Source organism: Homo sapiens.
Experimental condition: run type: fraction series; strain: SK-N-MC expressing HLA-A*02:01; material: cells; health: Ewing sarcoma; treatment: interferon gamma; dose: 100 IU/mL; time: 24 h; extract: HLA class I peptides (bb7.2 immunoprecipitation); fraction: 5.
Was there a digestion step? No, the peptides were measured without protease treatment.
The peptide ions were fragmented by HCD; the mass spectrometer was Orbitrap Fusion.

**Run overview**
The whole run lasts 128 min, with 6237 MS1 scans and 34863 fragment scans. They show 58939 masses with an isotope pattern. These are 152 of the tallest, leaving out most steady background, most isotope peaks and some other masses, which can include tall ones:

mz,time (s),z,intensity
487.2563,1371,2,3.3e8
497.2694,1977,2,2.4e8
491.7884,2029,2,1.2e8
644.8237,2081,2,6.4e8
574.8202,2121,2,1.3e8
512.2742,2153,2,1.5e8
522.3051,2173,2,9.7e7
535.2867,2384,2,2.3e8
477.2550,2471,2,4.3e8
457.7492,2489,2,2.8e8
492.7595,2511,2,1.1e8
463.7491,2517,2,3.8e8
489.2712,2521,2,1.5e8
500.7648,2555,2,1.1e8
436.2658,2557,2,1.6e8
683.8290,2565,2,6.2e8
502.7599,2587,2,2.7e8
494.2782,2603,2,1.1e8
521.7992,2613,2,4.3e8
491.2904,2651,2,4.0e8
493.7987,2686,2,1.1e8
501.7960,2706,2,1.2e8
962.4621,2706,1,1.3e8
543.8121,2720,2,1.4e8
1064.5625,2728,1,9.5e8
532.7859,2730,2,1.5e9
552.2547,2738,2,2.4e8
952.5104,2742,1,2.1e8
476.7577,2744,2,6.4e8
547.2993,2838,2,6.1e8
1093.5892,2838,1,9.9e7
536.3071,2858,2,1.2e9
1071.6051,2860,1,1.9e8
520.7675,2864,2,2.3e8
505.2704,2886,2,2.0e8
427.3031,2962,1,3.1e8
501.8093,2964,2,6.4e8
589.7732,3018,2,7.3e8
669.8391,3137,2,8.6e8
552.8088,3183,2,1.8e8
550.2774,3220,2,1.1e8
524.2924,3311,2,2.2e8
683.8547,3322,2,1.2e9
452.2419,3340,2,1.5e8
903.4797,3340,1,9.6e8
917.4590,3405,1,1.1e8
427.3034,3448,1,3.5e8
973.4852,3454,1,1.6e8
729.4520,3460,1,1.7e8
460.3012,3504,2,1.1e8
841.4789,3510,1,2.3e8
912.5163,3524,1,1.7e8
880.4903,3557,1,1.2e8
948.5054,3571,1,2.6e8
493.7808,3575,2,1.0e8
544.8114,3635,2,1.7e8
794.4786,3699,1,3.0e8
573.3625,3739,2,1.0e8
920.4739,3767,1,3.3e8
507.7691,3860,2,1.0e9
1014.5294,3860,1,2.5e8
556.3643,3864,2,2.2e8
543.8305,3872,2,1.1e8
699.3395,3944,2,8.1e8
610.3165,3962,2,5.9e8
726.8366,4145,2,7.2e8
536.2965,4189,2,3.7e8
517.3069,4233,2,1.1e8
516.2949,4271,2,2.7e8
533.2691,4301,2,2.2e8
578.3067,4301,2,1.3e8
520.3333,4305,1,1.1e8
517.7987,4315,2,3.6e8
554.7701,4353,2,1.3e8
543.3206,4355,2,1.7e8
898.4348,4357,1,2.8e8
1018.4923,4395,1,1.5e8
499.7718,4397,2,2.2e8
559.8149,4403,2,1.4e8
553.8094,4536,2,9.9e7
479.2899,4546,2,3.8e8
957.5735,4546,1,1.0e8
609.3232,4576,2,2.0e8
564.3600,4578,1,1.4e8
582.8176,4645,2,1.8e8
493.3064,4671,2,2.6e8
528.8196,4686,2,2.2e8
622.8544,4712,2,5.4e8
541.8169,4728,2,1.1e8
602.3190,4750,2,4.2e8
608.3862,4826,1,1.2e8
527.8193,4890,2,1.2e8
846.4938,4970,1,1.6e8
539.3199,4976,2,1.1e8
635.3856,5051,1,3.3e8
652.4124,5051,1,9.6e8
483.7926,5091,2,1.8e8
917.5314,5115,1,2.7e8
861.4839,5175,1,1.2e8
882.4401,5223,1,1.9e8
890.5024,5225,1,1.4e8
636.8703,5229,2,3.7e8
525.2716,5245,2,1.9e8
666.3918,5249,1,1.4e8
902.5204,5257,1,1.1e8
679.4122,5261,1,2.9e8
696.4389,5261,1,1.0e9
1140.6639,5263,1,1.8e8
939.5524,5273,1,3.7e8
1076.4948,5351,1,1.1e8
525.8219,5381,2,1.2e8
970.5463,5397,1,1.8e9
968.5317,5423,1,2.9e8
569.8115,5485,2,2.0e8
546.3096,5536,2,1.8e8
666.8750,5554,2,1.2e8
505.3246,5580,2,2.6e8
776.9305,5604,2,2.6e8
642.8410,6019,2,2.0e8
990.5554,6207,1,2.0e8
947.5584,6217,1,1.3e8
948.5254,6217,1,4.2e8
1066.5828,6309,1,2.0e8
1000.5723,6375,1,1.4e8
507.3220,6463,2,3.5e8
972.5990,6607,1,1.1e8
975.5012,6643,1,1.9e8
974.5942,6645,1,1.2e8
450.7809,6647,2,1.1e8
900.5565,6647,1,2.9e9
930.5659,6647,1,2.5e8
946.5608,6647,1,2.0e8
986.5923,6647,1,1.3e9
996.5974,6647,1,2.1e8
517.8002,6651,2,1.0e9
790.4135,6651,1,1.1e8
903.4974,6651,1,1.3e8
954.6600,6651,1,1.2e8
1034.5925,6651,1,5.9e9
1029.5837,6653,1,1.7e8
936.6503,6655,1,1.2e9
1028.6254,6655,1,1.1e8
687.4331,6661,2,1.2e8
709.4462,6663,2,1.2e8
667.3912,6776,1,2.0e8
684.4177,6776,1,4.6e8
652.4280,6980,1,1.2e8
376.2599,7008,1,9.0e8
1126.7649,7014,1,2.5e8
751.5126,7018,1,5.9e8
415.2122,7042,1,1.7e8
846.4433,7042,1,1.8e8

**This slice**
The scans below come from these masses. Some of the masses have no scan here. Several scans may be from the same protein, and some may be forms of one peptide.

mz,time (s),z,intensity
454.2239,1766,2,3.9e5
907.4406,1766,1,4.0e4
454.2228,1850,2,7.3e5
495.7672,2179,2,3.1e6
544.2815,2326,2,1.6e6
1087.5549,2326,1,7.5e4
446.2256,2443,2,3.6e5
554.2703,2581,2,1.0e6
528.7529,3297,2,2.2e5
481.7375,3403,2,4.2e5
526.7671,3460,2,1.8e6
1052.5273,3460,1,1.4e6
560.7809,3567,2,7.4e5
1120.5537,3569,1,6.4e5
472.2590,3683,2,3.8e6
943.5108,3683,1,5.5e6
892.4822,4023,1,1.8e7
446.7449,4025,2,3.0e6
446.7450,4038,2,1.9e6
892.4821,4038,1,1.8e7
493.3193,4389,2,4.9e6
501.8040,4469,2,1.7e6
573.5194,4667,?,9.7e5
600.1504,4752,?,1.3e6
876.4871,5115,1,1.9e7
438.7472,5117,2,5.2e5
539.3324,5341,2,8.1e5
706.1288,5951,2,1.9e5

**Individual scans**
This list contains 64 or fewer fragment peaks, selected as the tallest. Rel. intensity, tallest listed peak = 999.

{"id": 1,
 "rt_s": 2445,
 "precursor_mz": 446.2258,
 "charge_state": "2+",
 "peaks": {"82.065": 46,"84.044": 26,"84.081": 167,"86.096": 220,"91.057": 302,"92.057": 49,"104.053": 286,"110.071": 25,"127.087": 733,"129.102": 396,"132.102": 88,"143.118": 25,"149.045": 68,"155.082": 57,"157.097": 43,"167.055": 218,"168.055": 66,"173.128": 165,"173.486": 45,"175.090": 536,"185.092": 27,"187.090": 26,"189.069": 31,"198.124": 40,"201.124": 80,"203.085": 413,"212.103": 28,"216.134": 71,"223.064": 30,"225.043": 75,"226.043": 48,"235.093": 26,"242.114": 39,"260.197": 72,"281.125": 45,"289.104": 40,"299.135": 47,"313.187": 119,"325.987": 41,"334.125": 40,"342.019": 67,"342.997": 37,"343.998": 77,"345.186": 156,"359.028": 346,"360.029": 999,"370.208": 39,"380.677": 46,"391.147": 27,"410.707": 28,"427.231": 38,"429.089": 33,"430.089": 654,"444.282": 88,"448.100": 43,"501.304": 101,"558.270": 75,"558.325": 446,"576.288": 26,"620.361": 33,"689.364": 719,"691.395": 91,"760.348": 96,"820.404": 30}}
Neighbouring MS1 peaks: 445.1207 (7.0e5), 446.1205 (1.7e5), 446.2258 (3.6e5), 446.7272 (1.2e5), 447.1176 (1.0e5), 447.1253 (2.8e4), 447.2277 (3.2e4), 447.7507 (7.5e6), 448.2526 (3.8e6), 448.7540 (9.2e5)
Fragment matches:
- 132.102: y1 +L
- 260.197: y2 +K
- 444.282: y4 +PS
- 501.304: y5 +G
- 558.325: y6 +G
- 689.364: y7 +M
- 345.186: y7 2+
- 820.404: y8 +M
- 410.707: y8 2+
- 203.085: b2 +AM
- 334.125: b3 +M
- 391.147: b4 +G
- 760.348: b8
- 380.677: b8 2+
- 175.090: a2
- 212.103: GGP internal
- 242.114: GPS internal
- 299.135: GGPS internal
- 313.187: PSK internal
- 370.208: GPSK internal
- 84.081: Imm-K-NH3
- 86.096: Imm-L/I
- 104.053: Imm-M
Best match: AMMGGPSKL, 0.99

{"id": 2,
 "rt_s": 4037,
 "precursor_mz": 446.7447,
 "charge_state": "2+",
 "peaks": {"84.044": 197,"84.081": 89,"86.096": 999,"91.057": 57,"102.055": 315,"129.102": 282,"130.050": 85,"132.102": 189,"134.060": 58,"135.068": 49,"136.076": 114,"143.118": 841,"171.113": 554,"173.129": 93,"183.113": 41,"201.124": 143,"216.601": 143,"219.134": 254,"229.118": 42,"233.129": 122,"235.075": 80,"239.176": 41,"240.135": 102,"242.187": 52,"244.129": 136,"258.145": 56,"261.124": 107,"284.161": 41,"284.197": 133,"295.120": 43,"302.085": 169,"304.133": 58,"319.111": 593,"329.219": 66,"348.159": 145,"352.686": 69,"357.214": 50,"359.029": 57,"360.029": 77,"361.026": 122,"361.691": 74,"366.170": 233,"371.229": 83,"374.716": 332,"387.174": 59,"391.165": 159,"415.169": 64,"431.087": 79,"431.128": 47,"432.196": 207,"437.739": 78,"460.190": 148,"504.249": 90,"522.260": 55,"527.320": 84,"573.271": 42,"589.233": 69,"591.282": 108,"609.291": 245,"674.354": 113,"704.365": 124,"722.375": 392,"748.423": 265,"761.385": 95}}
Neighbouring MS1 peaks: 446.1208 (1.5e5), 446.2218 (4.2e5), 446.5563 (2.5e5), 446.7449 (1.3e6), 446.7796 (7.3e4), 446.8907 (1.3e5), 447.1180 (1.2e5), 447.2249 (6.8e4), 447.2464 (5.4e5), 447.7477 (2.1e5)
Fragment matches:
- 132.102: y1 +L
- 219.134: y2 +S
- 366.170: y3 +M[Oxidation]
- 522.260: y5 +GV
- 609.291: y6 +S
- 722.375: y7 +I
- 171.113: b2 +AV
- 284.197: b3 +I
- 371.229: b4 +S
- 527.320: b6 +GV
- 674.354: b7 +M[Oxidation]
- 761.385: b8 +S
- 201.124: y2-H2O
- 348.159: y3-H2O
- 504.249: y5-H2O
- 591.282: y6-H2O
- 704.365: y7-H2O
- 143.118: a2
- 437.739: prec-H2O 2+
- 235.075: M[Oxidation]S internal
- 240.135: ISG-H2O internal
- 244.129: SGV internal
- 258.145: ISG internal
- 304.133: GVM[Oxidation] internal
- 357.214: VISG internal
- 391.165: SGVM[Oxidation] internal
- 86.096: Imm-L/I
Best match: AVISGVM[Oxidation]SL, 0.99

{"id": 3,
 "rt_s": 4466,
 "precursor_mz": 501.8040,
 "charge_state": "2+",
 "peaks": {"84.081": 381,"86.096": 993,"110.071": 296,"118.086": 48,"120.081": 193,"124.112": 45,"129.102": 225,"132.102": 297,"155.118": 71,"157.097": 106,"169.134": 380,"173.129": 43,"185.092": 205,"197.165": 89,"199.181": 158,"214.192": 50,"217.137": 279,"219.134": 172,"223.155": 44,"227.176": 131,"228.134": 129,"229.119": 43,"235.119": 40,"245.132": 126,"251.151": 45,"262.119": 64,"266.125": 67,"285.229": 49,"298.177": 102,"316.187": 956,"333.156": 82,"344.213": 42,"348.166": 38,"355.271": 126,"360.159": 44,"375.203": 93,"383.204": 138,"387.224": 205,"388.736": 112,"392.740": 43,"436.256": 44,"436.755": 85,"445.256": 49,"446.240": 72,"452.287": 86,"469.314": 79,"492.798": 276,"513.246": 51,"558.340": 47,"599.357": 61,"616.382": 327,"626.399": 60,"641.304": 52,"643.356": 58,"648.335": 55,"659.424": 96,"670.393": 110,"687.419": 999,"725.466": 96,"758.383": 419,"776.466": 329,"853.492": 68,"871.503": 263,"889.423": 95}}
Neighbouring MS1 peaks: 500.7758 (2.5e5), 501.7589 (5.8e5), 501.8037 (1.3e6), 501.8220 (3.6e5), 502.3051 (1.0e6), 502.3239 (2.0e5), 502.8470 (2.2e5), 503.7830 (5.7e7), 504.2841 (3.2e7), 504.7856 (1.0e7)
Fragment matches:
- 132.102: y1 +L
- 219.134: y2 +S
- 316.187: y3 +P
- 387.224: y4 +A
- 648.335: y6 +NF
- 355.271: b3 +KII
- 469.314: b4 +N
- 616.382: b5 +F
- 687.419: b6 +A
- 344.213: b6 2+
- 392.740: b7 2+ +P
- 871.503: b8 +S
- 436.256: b8 2+
- 298.177: y3-H2O
- 452.287: b4-NH3
- 599.357: b5-NH3
- 670.393: b6-NH3
- 853.492: b8-H2O
- 214.192: a2
- 659.424: a6
- 492.798: prec-H2O 2+
- 157.097: PS-CO internal
- 185.092: PS internal
- 199.181: II-CO internal
- 227.176: II internal
- 228.134: IN internal
- 262.119: NF internal
- 333.156: NFA internal
- 375.203: INF internal
- 446.240: INFA internal
- 84.081: Imm-K-NH3
- 86.096: Imm-L/I
- 120.081: Imm-F
Best match: KIINFAPSL, 0.99
Looks chimeric with: LMDFIHQV (2+), giving y1 118.086, b2 245.132, b3 360.159, y3 383.204, y5 643.356, y6 758.383, y7 889.423

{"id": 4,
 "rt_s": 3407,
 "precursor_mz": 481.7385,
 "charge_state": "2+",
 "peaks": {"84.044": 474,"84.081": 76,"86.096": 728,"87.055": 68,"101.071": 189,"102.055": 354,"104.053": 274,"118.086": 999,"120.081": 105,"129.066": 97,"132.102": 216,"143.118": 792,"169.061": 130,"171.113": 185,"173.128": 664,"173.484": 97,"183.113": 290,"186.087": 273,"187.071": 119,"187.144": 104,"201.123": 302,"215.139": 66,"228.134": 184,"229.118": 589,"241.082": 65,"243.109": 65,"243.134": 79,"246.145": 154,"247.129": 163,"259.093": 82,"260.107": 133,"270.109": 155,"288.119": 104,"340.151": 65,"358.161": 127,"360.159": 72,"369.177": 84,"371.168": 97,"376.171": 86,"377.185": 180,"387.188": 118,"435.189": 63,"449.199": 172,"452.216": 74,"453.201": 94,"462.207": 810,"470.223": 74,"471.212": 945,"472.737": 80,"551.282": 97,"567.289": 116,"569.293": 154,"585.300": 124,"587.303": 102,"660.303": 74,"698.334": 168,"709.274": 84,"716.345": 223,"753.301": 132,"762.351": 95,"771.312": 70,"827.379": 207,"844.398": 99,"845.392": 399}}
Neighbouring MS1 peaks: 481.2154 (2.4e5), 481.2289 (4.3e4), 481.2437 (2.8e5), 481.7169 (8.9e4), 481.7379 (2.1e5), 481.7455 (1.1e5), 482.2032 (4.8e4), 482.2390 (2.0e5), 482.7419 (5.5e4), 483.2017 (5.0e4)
Fragment matches:
- 118.086: y1 +V
- 247.129: y2 +E
- 376.171: y3 +E
- 762.351: y7
- 201.123: b2 +SI
- 387.188: b4 +GE
- 587.303: b6 +TV
- 716.345: b7 +E
- 845.392: b8 +E
- 229.118: y2-H2O
- 358.161: y3-H2O
- 183.113: b2-H2O
- 369.177: b4-H2O
- 470.223: b5-H2O
- 569.293: b6-H2O
- 698.334: b7-H2O
- 827.379: b8-H2O
- 173.128: a2
- 472.737: prec-H2O 2+
- 143.118: IG-CO internal
- 169.061: GE-H2O internal
- 171.113: IG internal
- 187.071: GE internal
- 241.082: EE-H2O internal
- 259.093: EE internal
- 270.109: GET-H2O internal
- 288.119: GET internal
- 84.044: Imm-E-H2O
- 86.096: Imm-L/I
- 102.055: Imm-E
Best match: SIGETVEEV, 0.99

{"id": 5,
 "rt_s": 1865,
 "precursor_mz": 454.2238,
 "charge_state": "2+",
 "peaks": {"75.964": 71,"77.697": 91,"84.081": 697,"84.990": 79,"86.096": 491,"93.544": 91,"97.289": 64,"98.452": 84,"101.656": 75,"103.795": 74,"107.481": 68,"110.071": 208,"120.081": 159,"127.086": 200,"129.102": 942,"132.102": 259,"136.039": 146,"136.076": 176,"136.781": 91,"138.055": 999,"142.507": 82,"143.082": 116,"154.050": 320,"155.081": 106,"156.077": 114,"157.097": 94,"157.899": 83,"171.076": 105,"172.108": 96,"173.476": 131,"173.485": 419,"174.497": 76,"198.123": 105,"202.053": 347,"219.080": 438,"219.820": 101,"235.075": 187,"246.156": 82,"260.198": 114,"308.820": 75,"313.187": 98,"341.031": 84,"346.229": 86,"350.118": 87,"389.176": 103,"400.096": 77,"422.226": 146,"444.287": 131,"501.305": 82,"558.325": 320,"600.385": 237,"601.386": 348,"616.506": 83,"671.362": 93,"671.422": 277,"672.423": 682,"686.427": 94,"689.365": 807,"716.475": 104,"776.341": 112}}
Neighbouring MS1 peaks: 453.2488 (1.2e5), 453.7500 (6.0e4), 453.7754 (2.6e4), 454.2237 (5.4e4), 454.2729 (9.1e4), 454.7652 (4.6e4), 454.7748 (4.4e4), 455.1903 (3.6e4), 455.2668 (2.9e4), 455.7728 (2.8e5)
Compared with scan 1, the neutral mass is about 16.00 Da heavier. Shared peaks include scan 1's y1, y2, y4, y5, y6 and y7. Shifted by that mass: scan 1's b2 to 219.080, b3 to 350.118, b8 to 776.341.
Fragment matches:
- 132.102: y1 +L
- 260.198: y2 +K
- 444.287: y4 +PS
- 501.305: y5 +G
- 558.325: y6 +G
- 689.365: y7 +M
- 219.080: b2 +AM[Oxidation]
- 350.118: b3 +M
- 776.341: b8
- 671.362: y7-H2O
- 155.081: b2-CH4SO
- 422.226: prec-CH4SO 2+
- 313.187: PSK internal
- 84.081: Imm-K-NH3
- 86.096: Imm-L/I
Best match: AM[Oxidation]MGGPSKL, 0.99

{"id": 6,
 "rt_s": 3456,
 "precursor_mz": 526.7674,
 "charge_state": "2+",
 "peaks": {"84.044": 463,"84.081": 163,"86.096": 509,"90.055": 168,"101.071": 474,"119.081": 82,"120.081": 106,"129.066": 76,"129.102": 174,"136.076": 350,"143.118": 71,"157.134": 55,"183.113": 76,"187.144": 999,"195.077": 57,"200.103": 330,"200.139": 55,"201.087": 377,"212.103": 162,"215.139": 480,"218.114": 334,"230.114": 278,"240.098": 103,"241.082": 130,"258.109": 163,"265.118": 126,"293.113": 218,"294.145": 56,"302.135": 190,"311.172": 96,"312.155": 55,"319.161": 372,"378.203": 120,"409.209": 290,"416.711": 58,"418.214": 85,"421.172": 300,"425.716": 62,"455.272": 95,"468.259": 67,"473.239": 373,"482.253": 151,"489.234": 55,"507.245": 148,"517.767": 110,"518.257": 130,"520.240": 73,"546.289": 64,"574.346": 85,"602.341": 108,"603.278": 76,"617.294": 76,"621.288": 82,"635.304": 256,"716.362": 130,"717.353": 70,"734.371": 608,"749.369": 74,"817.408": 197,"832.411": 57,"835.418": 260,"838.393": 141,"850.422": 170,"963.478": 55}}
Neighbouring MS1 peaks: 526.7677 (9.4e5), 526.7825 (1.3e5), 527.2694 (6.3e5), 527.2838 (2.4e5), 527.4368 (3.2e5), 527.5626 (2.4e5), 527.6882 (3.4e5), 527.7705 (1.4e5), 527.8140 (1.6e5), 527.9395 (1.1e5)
Fragment matches:
- 90.055: y1 +A
- 218.114: y2 +Q
- 319.161: y3 +T
- 546.289: y5 +QV
- 838.393: y7 +YE
- 215.139: b2 +TL
- 378.203: b3 +Y
- 507.245: b4 +E
- 635.304: b5 +Q
- 734.371: b6 +V
- 835.418: b7 +T
- 963.478: b8 +Q
- 200.103: y2-H2O
- 201.087: y2-NH3
- 302.135: y3-NH3
- 489.234: b4-H2O
- 617.294: b5-H2O
- 716.362: b6-H2O
- 817.408: b7-H2O
- 187.144: a2
- 517.767: prec-H2O 2+
- 518.257: prec-NH3 2+
- 212.103: TQ-H2O internal
- 230.114: TQ internal
- 240.098: EQ-H2O internal
- 258.109: EQ internal
- 265.118: YE-CO internal
- 293.113: YE internal
- 421.172: YEQ internal
- 520.240: YEQV internal
- 84.044: Imm-E-H2O
- 86.096: Imm-L/I
- 101.071: Imm-Q
- 136.076: Imm-Y
Best match: TLYEQVTQA, 0.99

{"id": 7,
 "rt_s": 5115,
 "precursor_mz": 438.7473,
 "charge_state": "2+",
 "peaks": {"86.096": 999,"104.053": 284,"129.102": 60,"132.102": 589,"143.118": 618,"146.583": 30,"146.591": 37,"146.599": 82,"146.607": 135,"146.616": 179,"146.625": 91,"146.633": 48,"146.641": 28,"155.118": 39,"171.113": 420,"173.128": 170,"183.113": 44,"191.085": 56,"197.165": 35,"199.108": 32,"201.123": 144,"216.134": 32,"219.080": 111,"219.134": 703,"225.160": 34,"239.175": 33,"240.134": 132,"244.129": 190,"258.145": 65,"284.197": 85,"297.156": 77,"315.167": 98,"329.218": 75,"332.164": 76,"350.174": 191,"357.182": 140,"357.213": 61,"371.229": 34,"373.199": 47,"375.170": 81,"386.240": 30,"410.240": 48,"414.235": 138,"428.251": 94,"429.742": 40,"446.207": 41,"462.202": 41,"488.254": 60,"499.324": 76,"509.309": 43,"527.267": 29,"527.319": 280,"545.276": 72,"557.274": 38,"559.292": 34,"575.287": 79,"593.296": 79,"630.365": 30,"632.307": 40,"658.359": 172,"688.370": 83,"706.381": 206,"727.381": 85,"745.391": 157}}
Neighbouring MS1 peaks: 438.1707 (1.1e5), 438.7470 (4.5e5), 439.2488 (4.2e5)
Relative to scan 2, this peptide measures about 15.99 Da lighter. The peaks in common include scan 2's b2, b3, b4, b6, y1 and y2. Shifted by that mass: that scan's b7 to 658.359, b8 to 745.391, y3 to 350.174, y6 to 593.296, y7 to 706.381.
Fragment matches:
- 132.102: y1 +L
- 219.134: y2 +S
- 350.174: y3 +M
- 593.296: y6 +SGV
- 706.381: y7 +I
- 171.113: b2 +AV
- 284.197: b3 +I
- 371.229: b4 +S
- 428.251: b5 +G
- 527.319: b6 +V
- 658.359: b7 +M
- 745.391: b8 +S
- 201.123: y2-H2O
- 332.164: y3-H2O
- 488.254: y5-H2O
- 575.287: y6-H2O
- 688.370: y7-H2O
- 410.240: b5-H2O
- 509.309: b6-H2O
- 727.381: b8-H2O
- 143.118: a2
- 499.324: a6
- 630.365: a7
- 429.742: prec-H2O 2+
- 191.085: MS-CO internal
- 219.080: MS internal
- 240.134: ISG-H2O internal
- 244.129: SGV internal
- 258.145: ISG internal
- 357.213: VISG internal
- 375.170: SGVM internal
- 86.096: Imm-L/I
- 104.053: Imm-M
Best match: AVISGVMSL, 0.99

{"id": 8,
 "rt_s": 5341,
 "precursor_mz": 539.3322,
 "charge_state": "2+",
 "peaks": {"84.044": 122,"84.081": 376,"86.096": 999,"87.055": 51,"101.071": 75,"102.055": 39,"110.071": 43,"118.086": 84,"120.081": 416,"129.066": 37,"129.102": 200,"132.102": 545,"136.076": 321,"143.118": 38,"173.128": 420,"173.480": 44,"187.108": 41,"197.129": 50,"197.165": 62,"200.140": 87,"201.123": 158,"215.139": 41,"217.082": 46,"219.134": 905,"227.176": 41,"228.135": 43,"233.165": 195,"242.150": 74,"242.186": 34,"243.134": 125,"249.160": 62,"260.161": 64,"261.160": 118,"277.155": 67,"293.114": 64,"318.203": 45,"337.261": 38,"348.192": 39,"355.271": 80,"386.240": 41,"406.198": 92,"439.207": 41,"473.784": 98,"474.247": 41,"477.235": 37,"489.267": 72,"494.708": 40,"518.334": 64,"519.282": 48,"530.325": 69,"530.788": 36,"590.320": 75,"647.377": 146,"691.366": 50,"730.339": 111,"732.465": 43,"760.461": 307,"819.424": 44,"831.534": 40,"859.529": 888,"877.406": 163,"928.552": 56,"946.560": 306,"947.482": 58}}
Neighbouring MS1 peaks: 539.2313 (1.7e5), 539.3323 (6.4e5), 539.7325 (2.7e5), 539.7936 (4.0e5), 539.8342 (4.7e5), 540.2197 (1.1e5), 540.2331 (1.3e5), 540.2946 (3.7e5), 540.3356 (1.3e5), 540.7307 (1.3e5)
Fragment matches:
- 132.102: y1 +I
- 219.134: y2 +S
- 318.203: y3 +V
- 242.186: b2 +KL
- 355.271: b3 +L
- 518.334: b4 +Y
- 647.377: b5 +E
- 760.461: b6 +L
- 859.529: b7 +V
- 946.560: b8 +S
- 473.784: b8 2+
- 201.123: y2-H2O
- 337.261: b3-H2O
- 928.552: b8-H2O
- 732.465: a6
- 831.534: a7
- 530.325: prec-H2O 2+
- 187.108: VS internal
- 215.139: EL-CO internal
- 227.176: LL internal
- 243.134: EL internal
- 249.160: LY-CO internal
- 277.155: LY internal
- 293.114: YE internal
- 406.198: LYE internal
- 519.282: LLYE internal
- 84.044: Imm-E-H2O
- 84.081: Imm-K-NH3
- 86.096: Imm-L/I
- 102.055: Imm-E
- 136.076: Imm-Y
Best match: KLLYELVSI, 0.99
Looks chimeric with: FLSELTQQL (2+), giving y2 260.161, b2 261.160, b3 348.192, b4 477.235, y4 489.267, b5 590.320, b6 691.366, b7 819.424, b8 947.482

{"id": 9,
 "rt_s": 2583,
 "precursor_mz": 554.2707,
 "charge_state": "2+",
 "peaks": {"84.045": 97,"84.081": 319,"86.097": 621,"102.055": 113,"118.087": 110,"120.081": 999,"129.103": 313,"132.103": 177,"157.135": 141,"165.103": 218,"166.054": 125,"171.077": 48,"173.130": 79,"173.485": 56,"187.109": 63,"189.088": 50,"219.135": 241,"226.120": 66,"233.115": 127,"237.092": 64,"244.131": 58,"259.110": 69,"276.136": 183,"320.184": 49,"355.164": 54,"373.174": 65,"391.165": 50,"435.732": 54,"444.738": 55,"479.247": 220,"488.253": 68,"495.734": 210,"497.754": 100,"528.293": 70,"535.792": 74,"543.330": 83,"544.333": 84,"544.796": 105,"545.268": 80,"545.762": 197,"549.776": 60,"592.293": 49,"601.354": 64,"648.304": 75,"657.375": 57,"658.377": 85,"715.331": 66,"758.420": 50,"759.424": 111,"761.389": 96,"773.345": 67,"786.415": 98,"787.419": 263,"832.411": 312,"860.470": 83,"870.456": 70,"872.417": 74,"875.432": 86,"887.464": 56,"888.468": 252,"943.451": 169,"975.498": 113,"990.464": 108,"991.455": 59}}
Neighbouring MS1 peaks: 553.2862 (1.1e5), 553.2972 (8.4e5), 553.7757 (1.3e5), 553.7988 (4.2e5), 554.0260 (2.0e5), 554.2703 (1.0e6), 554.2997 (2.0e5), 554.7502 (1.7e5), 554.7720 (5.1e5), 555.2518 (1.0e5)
Fragment matches:
- 118.087: y1 +V
- 233.115: y2 +D
- 832.411: y7
- 276.136: b2 +FQ
- 391.165: b3 +D
- 648.304: b5 +KE
- 761.389: b6 +L
- 875.432: b7 +N
- 990.464: b8 +D
- 495.734: b8 2+
- 943.451: y8-NH3
- 259.110: b2-NH3
- 545.268: prec-H2O 2+
- 545.762: prec-NH3 2+
- 244.131: DK internal
- 355.164: DKE-H2O internal
- 373.174: DKE internal
- 84.045: Imm-E-H2O
- 84.081: Imm-K-NH3
- 86.097: Imm-L/I
- 102.055: Imm-E
- 120.081: Imm-F
Best match: FQDKELNDV, 0.99
Looks chimeric with: RLSSVGGETSL (2+), giving y1 132.103, y2 219.135, y3 320.184, b5 543.330, b7 657.375, b8 786.415, b9 887.464

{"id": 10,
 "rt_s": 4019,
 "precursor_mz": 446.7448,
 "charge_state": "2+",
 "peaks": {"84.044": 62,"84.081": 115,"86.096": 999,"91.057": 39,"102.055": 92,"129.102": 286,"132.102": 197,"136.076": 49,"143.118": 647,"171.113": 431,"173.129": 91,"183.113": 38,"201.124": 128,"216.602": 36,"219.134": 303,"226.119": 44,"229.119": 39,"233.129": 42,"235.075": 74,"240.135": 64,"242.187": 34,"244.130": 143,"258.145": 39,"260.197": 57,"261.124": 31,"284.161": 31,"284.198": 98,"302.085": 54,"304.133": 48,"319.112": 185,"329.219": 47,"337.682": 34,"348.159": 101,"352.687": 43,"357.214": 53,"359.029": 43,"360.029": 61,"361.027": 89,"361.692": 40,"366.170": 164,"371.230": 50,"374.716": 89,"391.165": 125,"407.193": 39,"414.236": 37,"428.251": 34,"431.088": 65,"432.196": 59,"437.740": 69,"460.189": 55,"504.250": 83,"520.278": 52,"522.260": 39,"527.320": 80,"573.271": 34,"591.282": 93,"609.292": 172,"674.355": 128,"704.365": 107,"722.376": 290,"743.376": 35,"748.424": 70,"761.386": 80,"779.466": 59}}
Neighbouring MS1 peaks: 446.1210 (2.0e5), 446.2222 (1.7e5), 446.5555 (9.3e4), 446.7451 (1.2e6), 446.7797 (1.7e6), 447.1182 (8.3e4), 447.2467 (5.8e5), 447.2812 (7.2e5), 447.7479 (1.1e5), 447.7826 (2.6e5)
The same precursor as scan 2 and at about the same time. Recurring here: that scan's b7, b8, y1, y2, y3, y5, y6 and y7.
Fragment matches:
- 132.102: y1 +L
- 219.134: y2 +S
- 366.170: y3 +M[Oxidation]
- 522.260: y5 +GV
- 609.292: y6 +S
- 722.376: y7 +I
- 171.113: b2 +AV
- 284.198: b3 +I
- 371.230: b4 +S
- 428.251: b5 +G
- 527.320: b6 +V
- 674.355: b7 +M[Oxidation]
- 761.386: b8 +S
- 201.124: y2-H2O
- 348.159: y3-H2O
- 504.250: y5-H2O
- 591.282: y6-H2O
- 704.365: y7-H2O
- 743.376: b8-H2O
- 143.118: a2
- 437.740: prec-H2O 2+
- 226.119: SGV-H2O internal
- 235.075: M[Oxidation]S internal
- 240.135: ISG-H2O internal
- 244.130: SGV internal
- 258.145: ISG internal
- 304.133: GVM[Oxidation] internal
- 357.214: VISG internal
- 391.165: SGVM[Oxidation] internal
- 86.096: Imm-L/I
Best match: AVISGVM[Oxidation]SL, 0.99

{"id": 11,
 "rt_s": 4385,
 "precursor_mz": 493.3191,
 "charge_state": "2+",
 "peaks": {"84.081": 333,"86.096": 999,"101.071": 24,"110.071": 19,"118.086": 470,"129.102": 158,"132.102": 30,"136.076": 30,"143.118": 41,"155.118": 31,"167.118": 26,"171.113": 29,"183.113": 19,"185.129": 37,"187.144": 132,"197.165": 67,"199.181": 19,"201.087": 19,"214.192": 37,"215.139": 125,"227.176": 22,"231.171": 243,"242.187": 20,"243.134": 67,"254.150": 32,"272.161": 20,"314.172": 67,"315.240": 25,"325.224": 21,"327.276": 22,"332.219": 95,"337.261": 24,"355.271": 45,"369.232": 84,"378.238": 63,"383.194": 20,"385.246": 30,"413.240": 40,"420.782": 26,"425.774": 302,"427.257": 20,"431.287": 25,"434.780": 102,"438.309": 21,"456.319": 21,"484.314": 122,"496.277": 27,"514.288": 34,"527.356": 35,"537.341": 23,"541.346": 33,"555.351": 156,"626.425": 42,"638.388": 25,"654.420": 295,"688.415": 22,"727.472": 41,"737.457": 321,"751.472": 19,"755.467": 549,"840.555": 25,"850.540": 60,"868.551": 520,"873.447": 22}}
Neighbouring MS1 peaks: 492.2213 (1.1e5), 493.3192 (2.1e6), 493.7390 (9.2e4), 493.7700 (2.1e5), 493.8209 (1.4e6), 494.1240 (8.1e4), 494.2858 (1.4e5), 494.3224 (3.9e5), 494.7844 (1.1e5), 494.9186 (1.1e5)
Fragment matches:
- 118.086: y1 +V
- 231.171: y2 +L
- 332.219: y3 +T
- 431.287: y4 +V
- 242.187: b2 +KI
- 355.271: b3 +L
- 484.314: b4 +E
- 555.351: b5 +A
- 654.420: b6 +V
- 755.467: b7 +T
- 378.238: b7 2+
- 868.551: b8 +L
- 434.780: b8 2+
- 337.261: b3-H2O
- 537.341: b5-H2O
- 737.457: b7-H2O
- 369.232: b7-H2O 2+
- 850.540: b8-H2O
- 425.774: b8-H2O 2+
- 214.192: a2
- 327.276: a3
- 456.319: a4
- 527.356: a5
- 626.425: a6
- 727.472: a7
- 840.555: a8
- 143.118: AV-CO internal
- 171.113: AV internal
- 187.144: TL-CO internal
- 199.181: IL-CO internal
- 201.087: EA internal
- 215.139: TL internal
- 227.176: IL internal
- 243.134: LE internal
- 254.150: AVT-H2O internal
- 272.161: AVT internal
- 314.172: LEA internal
- 385.246: AVTL internal
- 413.240: LEAV internal
- 427.257: ILEA internal
- 84.081: Imm-K-NH3
- 86.096: Imm-L/I
Best match: KILEAVTLV, 0.99

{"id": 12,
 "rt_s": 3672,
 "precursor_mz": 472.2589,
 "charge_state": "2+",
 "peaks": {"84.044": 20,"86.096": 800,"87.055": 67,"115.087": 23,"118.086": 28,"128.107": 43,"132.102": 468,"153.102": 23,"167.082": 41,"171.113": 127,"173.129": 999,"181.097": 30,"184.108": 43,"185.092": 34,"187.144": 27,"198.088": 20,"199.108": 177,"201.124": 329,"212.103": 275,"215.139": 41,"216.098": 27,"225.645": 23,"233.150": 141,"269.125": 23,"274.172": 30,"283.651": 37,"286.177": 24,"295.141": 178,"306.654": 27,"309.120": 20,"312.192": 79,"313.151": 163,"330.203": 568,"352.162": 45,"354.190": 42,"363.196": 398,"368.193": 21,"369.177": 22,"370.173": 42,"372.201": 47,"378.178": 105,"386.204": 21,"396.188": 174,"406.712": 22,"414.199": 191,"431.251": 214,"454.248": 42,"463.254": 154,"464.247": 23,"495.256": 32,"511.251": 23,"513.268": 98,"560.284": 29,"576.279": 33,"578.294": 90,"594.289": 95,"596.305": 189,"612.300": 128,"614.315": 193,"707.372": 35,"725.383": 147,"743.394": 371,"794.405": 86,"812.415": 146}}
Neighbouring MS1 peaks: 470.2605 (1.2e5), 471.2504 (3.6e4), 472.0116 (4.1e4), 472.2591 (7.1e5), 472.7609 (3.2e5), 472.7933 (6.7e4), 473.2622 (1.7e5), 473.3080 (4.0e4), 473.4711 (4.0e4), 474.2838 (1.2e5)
Fragment matches:
- 132.102: y1 +I
- 233.150: y2 +T
- 330.203: y3 +P
- 431.251: y4 +T
- 743.394: y7 +PNT
- 201.124: b2 +SL
- 513.268: b5 +PNT
- 614.315: b6 +T
- 812.415: b8 +PT
- 215.139: y2-H2O
- 312.192: y3-H2O
- 725.383: y7-H2O
- 495.256: b5-H2O
- 596.305: b6-H2O
- 794.405: b8-H2O
- 173.129: a2
- 463.254: prec-H2O 2+
- 171.113: TP-CO internal
- 181.097: TP-H2O internal
- 184.108: PN-CO internal
- 198.088: NT-H2O internal
- 199.108: TP internal
- 212.103: PN internal
- 216.098: NT internal
- 295.141: PNT-H2O internal
- 313.151: PNT internal
- 414.199: PNTT internal
- 511.251: PNTTP internal
- 612.300: PNTTPT internal
- 86.096: Imm-L/I
- 87.055: Imm-N
Best match: SLPNTTPTI, 0.99

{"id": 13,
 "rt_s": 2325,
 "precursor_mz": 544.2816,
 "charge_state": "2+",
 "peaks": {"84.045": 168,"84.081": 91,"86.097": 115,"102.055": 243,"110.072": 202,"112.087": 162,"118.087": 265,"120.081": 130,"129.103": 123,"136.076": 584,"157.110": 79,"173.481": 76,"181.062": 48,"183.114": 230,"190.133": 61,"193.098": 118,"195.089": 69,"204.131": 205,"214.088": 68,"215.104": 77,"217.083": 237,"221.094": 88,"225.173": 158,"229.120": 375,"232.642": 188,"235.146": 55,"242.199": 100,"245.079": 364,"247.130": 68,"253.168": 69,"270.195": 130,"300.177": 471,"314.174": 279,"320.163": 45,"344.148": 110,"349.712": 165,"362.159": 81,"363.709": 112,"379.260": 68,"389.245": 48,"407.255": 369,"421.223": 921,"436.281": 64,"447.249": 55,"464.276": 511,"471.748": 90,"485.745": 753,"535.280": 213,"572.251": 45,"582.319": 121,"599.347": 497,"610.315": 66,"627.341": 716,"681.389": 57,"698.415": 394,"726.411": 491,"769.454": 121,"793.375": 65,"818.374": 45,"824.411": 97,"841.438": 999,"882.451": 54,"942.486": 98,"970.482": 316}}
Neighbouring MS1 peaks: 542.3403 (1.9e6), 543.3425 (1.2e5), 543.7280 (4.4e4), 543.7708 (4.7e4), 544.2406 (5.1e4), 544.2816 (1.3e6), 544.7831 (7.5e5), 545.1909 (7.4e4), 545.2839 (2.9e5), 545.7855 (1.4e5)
Fragment matches:
- 118.087: y1 +V
- 247.130: y2 +E
- 362.159: y3 +D
- 818.374: y7
- 270.195: b2 +RI
- 407.255: b3 +H
- 464.276: b4 +G
- 232.642: b4 2+
- 627.341: b5 +Y
- 314.174: b5 2+
- 726.411: b6 +V
- 363.709: b6 2+
- 841.438: b7 +D
- 421.223: b7 2+
- 970.482: b8 +E
- 485.745: b8 2+
- 229.120: y2-H2O
- 344.148: y3-H2O
- 253.168: b2-NH3
- 389.245: b3-H2O
- 447.249: b4-NH3
- 610.315: b5-NH3
- 824.411: b7-NH3
- 242.199: a2
- 379.260: a3
- 436.281: a4
- 599.347: a5
- 698.415: a6
- 942.486: a8
- 535.280: prec-H2O 2+
- 193.098: GY-CO internal
- 195.089: HG internal
- 215.104: VD internal
- 217.083: DE-CO internal
- 221.094: GY internal
- 245.079: DE internal
- 320.163: GYV internal
- 84.045: Imm-E-H2O
- 86.097: Imm-L/I
- 102.055: Imm-E
- 110.072: Imm-H
- 112.087: Imm-R-NH3
- 136.076: Imm-Y
Best match: RIHGYVDEV, 0.99

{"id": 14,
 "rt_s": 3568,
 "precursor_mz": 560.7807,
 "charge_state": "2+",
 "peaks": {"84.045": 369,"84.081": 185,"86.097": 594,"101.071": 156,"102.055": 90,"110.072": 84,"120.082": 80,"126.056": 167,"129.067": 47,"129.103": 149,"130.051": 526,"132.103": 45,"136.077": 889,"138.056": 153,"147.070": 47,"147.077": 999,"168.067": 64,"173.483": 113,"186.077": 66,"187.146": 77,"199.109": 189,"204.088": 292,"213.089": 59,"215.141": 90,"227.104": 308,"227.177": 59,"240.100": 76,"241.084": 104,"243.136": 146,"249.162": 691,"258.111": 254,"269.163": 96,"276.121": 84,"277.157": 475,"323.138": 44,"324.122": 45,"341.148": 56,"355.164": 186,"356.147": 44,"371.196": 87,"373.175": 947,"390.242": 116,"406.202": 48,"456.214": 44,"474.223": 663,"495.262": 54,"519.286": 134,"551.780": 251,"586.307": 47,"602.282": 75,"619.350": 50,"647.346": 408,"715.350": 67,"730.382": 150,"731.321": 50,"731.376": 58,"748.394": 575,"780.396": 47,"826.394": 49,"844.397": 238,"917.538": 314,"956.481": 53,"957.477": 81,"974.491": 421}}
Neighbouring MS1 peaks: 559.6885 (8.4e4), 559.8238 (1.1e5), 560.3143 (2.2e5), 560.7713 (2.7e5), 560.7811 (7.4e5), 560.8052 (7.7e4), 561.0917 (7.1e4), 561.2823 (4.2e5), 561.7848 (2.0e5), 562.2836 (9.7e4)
Fragment matches:
- 147.077: y1 +Q
- 276.121: y2 +E
- 373.175: y3 +P
- 474.223: y4 +T
- 602.282: y5 +Q
- 731.321: y6 +E
- 277.157: b2 +YL
- 390.242: b3 +L
- 519.286: b4 +E
- 647.346: b5 +Q
- 748.394: b6 +T
- 974.491: b8 +PE
- 129.067: y1-H2O
- 130.051: y1-NH3
- 258.111: y2-H2O
- 355.164: y3-H2O
- 356.147: y3-NH3
- 456.214: y4-H2O
- 826.394: y7-H2O
- 730.382: b6-H2O
- 956.481: b8-H2O
- 249.162: a2
- 619.350: a5
- 551.780: prec-H2O 2+
- 199.109: TP internal
- 215.141: LE-CO internal
- 227.104: PE internal
- 227.177: LL internal
- 243.136: LE internal
- 371.196: LEQ internal
- 84.045: Imm-E-H2O
- 86.097: Imm-L/I
- 101.071: Imm-Q
- 102.055: Imm-E
- 136.077: Imm-Y
Best match: YLLEQTPEQ, 0.99

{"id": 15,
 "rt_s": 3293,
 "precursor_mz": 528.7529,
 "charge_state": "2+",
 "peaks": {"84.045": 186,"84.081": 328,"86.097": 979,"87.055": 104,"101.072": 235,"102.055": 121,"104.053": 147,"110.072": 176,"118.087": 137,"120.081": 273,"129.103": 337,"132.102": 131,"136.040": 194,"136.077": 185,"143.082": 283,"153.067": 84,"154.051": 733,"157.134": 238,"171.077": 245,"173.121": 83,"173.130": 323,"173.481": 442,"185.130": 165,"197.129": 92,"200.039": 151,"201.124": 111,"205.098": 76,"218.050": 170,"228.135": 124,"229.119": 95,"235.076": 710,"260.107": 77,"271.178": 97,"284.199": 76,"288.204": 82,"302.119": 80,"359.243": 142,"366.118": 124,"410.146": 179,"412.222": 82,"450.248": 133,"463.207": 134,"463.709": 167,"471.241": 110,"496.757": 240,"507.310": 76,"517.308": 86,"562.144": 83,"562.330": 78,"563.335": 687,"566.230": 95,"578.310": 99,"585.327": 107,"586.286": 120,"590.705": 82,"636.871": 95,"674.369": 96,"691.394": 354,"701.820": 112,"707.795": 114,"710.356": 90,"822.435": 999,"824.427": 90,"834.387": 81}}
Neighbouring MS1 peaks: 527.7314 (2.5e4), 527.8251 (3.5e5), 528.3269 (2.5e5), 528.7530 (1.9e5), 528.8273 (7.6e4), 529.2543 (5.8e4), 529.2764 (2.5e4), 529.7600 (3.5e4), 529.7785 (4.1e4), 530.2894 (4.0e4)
Fragment matches:
- 132.102: y1 +L
- 288.204: y2 +R
- 359.243: y3 +A
- 563.335: y5 +GF
- 691.394: y6 +Q
- 822.435: y7 +M
- 235.076: b2 +SM[Oxidation]
- 366.118: b3 +M
- 463.207: b8 2+
- 271.178: y2-NH3
- 674.369: y6-NH3
- 171.077: b2-CH4SO
- 302.119: b3-CH4SO
- 496.757: prec-CH4SO 2+
- 84.045: Imm-Q-NH3
- 86.097: Imm-L/I
- 101.072: Imm-Q
- 104.053: Imm-M
- 120.081: Imm-F
Best match: SM[Oxidation]MQGFARL, 0.99

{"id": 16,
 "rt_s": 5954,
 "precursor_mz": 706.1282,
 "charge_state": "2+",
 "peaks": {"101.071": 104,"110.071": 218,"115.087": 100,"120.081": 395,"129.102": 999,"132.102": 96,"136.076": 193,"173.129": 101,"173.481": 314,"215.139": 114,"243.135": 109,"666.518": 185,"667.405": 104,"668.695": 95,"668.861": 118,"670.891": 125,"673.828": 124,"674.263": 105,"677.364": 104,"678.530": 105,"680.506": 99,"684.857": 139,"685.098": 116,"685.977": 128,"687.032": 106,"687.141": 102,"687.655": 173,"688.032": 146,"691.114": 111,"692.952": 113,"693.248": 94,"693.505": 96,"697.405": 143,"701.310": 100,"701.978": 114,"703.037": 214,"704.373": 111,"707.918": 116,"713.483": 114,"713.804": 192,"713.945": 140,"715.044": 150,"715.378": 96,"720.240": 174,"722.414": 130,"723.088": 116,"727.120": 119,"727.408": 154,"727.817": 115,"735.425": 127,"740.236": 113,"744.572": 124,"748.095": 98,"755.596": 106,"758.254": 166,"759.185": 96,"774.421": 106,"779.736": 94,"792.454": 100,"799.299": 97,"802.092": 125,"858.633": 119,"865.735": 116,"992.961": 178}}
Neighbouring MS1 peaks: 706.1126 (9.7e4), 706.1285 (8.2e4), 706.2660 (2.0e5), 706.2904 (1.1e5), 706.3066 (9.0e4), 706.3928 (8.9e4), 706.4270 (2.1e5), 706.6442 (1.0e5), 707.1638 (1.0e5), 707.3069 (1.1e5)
Fragment matches: none made
Best match: not identified

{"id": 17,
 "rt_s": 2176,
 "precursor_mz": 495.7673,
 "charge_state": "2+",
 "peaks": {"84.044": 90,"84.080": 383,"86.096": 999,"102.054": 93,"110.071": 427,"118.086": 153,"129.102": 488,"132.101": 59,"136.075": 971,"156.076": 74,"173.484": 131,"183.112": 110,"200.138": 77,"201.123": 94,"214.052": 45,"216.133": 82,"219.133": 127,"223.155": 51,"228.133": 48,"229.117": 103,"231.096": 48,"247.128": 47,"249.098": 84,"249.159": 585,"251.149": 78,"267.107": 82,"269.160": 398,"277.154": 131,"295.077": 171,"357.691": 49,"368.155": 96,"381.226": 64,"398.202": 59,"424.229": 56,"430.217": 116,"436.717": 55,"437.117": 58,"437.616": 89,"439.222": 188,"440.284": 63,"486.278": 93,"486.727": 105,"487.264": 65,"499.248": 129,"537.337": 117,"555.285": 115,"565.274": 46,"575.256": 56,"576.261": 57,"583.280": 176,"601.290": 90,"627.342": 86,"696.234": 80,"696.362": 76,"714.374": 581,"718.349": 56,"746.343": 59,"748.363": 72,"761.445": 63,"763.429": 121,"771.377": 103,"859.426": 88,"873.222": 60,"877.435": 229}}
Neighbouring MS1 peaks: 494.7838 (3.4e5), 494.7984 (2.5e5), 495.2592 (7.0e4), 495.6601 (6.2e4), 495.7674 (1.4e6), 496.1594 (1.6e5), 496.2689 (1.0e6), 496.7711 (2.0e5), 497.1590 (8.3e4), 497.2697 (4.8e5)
Fragment matches:
- 132.101: y1 +L
- 269.160: y2 +H
- 398.202: y3 +E
- 499.248: y4 +T
- 627.342: y5 +K
- 714.374: y6 +S
- 357.691: y6 2+
- 877.435: y7 +Y
- 439.222: y7 2+
- 277.154: b2 +LY
- 859.426: b7
- 430.217: b7 2+
- 251.149: y2-H2O
- 696.362: y6-H2O
- 249.159: a2
- 216.133: SK internal
- 231.096: TE internal
- 249.098: EH-H2O internal
- 267.107: EH internal
- 368.155: TEH internal
- 84.044: Imm-E-H2O
- 84.080: Imm-K-NH3
- 86.096: Imm-L/I
- 102.054: Imm-E
- 110.071: Imm-H
- 136.075: Imm-Y
Best match: LYSKTEHL, 0.98

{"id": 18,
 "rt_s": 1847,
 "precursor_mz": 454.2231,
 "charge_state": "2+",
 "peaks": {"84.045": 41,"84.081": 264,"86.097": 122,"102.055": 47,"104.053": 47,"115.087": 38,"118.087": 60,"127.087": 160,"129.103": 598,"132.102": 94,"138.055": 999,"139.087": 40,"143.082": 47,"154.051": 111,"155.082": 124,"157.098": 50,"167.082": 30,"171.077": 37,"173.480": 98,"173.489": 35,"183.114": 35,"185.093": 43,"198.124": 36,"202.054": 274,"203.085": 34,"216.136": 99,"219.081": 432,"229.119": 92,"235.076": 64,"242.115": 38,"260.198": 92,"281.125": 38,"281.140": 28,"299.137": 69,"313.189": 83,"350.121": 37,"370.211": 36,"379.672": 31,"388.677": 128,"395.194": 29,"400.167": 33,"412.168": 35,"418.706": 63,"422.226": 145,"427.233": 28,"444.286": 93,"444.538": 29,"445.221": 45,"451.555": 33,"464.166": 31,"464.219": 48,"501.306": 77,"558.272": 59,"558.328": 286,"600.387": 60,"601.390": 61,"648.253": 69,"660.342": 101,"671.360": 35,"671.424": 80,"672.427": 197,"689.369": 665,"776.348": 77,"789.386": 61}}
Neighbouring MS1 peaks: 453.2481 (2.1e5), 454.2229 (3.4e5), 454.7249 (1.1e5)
The same precursor as scan 5 and at about the same time. The peaks in common include that scan's b3, b8, y1, y2, y4, y5, y6 and y7.
Fragment matches:
- 132.102: y1 +L
- 260.198: y2 +K
- 444.286: y4 +PS
- 501.306: y5 +G
- 558.328: y6 +G
- 689.369: y7 +M
- 418.706: y8 2+ +M[Oxidation]
- 219.081: b2 +AM[Oxidation]
- 350.121: b3 +M
- 464.166: b5 +GG
- 648.253: b7 +PS
- 776.348: b8 +K
- 388.677: b8 2+
- 671.360: y7-H2O
- 155.082: b2-CH4SO
- 400.167: b5-CH4SO
- 379.672: b8-H2O 2+
- 422.226: prec-CH4SO 2+
- 445.221: prec-H2O 2+
- 242.115: GPS internal
- 299.137: GGPS internal
- 313.189: PSK internal
- 370.211: GPSK internal
- 84.081: Imm-K-NH3
- 86.097: Imm-L/I
- 104.053: Imm-M
Best match: AM[Oxidation]MGGPSKL, 0.99

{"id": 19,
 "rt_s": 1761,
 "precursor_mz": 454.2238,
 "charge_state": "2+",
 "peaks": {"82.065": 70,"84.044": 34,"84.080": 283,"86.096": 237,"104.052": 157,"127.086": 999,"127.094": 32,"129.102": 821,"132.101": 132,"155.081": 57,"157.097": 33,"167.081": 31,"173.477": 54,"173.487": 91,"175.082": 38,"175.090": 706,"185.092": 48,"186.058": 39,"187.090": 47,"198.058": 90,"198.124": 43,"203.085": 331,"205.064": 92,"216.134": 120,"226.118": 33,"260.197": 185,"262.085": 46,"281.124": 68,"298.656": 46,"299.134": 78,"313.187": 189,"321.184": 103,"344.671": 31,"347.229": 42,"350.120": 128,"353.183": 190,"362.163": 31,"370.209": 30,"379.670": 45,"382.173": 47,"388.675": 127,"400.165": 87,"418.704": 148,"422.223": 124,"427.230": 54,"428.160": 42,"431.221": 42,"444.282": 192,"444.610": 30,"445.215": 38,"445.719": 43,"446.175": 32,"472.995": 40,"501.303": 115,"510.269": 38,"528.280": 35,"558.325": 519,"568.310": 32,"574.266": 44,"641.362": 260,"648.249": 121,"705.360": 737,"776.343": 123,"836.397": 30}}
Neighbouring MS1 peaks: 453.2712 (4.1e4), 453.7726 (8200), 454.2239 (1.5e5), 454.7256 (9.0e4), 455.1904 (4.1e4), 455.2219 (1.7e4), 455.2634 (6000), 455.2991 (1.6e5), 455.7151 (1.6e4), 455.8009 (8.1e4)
Same precursor as scan 5, but 2 min earlier. A modification may sit on another residue here, which would move the fragments between the two sites. Recurring here: that scan's b3, b8, y1, y2, y4, y5 and y6.
Fragment matches:
- 132.101: y1 +L
- 260.197: y2 +K
- 347.229: y3 +S
- 444.282: y4 +P
- 501.303: y5 +G
- 558.325: y6 +G
- 705.360: y7 +M[Oxidation]
- 353.183: y7 2+
- 836.397: y8 +M
- 418.704: y8 2+
- 203.085: b2 +AM
- 350.120: b3 +M[Oxidation]
- 648.249: b7
- 776.343: b8 +K
- 388.675: b8 2+
- 641.362: y7-CH4SO
- 321.184: y7-CH4SO 2+
- 344.671: y7-NH3 2+
- 400.165: b5-CH4SO
- 379.670: b8-H2O 2+
- 175.090: a2
- 422.223: prec-CH4SO 2+
- 445.215: prec-H2O 2+
- 127.086: GP-CO internal
- 155.081: GP internal
- 157.097: PS-CO internal
- 167.081: PS-H2O internal
- 185.092: PS internal
- 198.124: SK-H2O internal
- 205.064: M[Oxidation]G internal
- 216.134: SK internal
- 262.085: M[Oxidation]GG internal
- 299.134: GGPS internal
- 313.187: PSK internal
- 370.209: GPSK internal
- 84.080: Imm-K-NH3
- 86.096: Imm-L/I
- 104.052: Imm-M
- 445.719: prec-H2O 2+ iso1
Best match: AMM[Oxidation]GGPSKL, 0.99

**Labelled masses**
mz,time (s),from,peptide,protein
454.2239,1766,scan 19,AMM[Oxidation]GGPSKL,PSME4
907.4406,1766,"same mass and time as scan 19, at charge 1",AMM[Oxidation]GGPSKL,PSME4
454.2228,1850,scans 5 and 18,AM[Oxidation]MGGPSKL,PSME4
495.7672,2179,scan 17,LYSKTEHL,PSME4
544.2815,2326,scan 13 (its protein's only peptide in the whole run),RIHGYVDEV,SIRT6 (rests on one peptide)
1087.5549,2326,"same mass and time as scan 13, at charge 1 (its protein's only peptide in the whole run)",RIHGYVDEV,SIRT6 (rests on one peptide)
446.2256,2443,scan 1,AMMGGPSKL,PSME4
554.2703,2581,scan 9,FQDKELNDV,TASOR2
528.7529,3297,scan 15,SM[Oxidation]MQGFARL,PSME4
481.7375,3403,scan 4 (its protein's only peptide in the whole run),SIGETVEEV,SF3B3 (rests on one peptide)
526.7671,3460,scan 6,TLYEQVTQA,KALRN
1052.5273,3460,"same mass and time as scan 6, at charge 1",TLYEQVTQA,KALRN
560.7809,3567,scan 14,YLLEQTPEQ,IRF9
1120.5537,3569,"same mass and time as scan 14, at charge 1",YLLEQTPEQ,IRF9
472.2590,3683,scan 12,SLPNTTPTI,PSME4
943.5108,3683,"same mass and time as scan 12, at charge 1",SLPNTTPTI,PSME4
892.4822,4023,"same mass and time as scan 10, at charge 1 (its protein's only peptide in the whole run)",AVISGVM[Oxidation]SL,APOL6 (rests on one peptide)
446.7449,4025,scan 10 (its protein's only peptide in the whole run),AVISGVM[Oxidation]SL,APOL6 (rests on one peptide)
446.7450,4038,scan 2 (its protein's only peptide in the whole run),AVISGVM[Oxidation]SL,APOL6 (rests on one peptide)
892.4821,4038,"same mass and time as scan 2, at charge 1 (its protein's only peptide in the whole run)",AVISGVM[Oxidation]SL,APOL6 (rests on one peptide)
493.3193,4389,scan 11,KILEAVTLV,TASOR2
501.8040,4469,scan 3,KIINFAPSL,IPO8
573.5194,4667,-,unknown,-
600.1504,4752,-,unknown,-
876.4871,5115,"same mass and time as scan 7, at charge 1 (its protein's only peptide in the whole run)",AVISGVMSL,APOL6 (rests on one peptide)
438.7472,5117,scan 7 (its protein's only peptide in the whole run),AVISGVMSL,APOL6 (rests on one peptide)
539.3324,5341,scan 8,KLLYELVSI,PSME4
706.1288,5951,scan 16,unknown,-

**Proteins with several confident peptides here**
- Scans 1, 5, 8, 12, 15, 17, 18 and 19: 5 peptides of Proteasome activator complex subunit 4 (PSME4, Q14997). These scans cover residues 100-108, 114-122, 153-160, 317-325 and 1518-1526 of its 1843 residues.
- Scans 9 and 11: 2 peptides of Protein TASOR 2 (TASOR2, Q5VWN6). These scans cover residues 2130-2138 and 2288-2296 of its 2430 residues.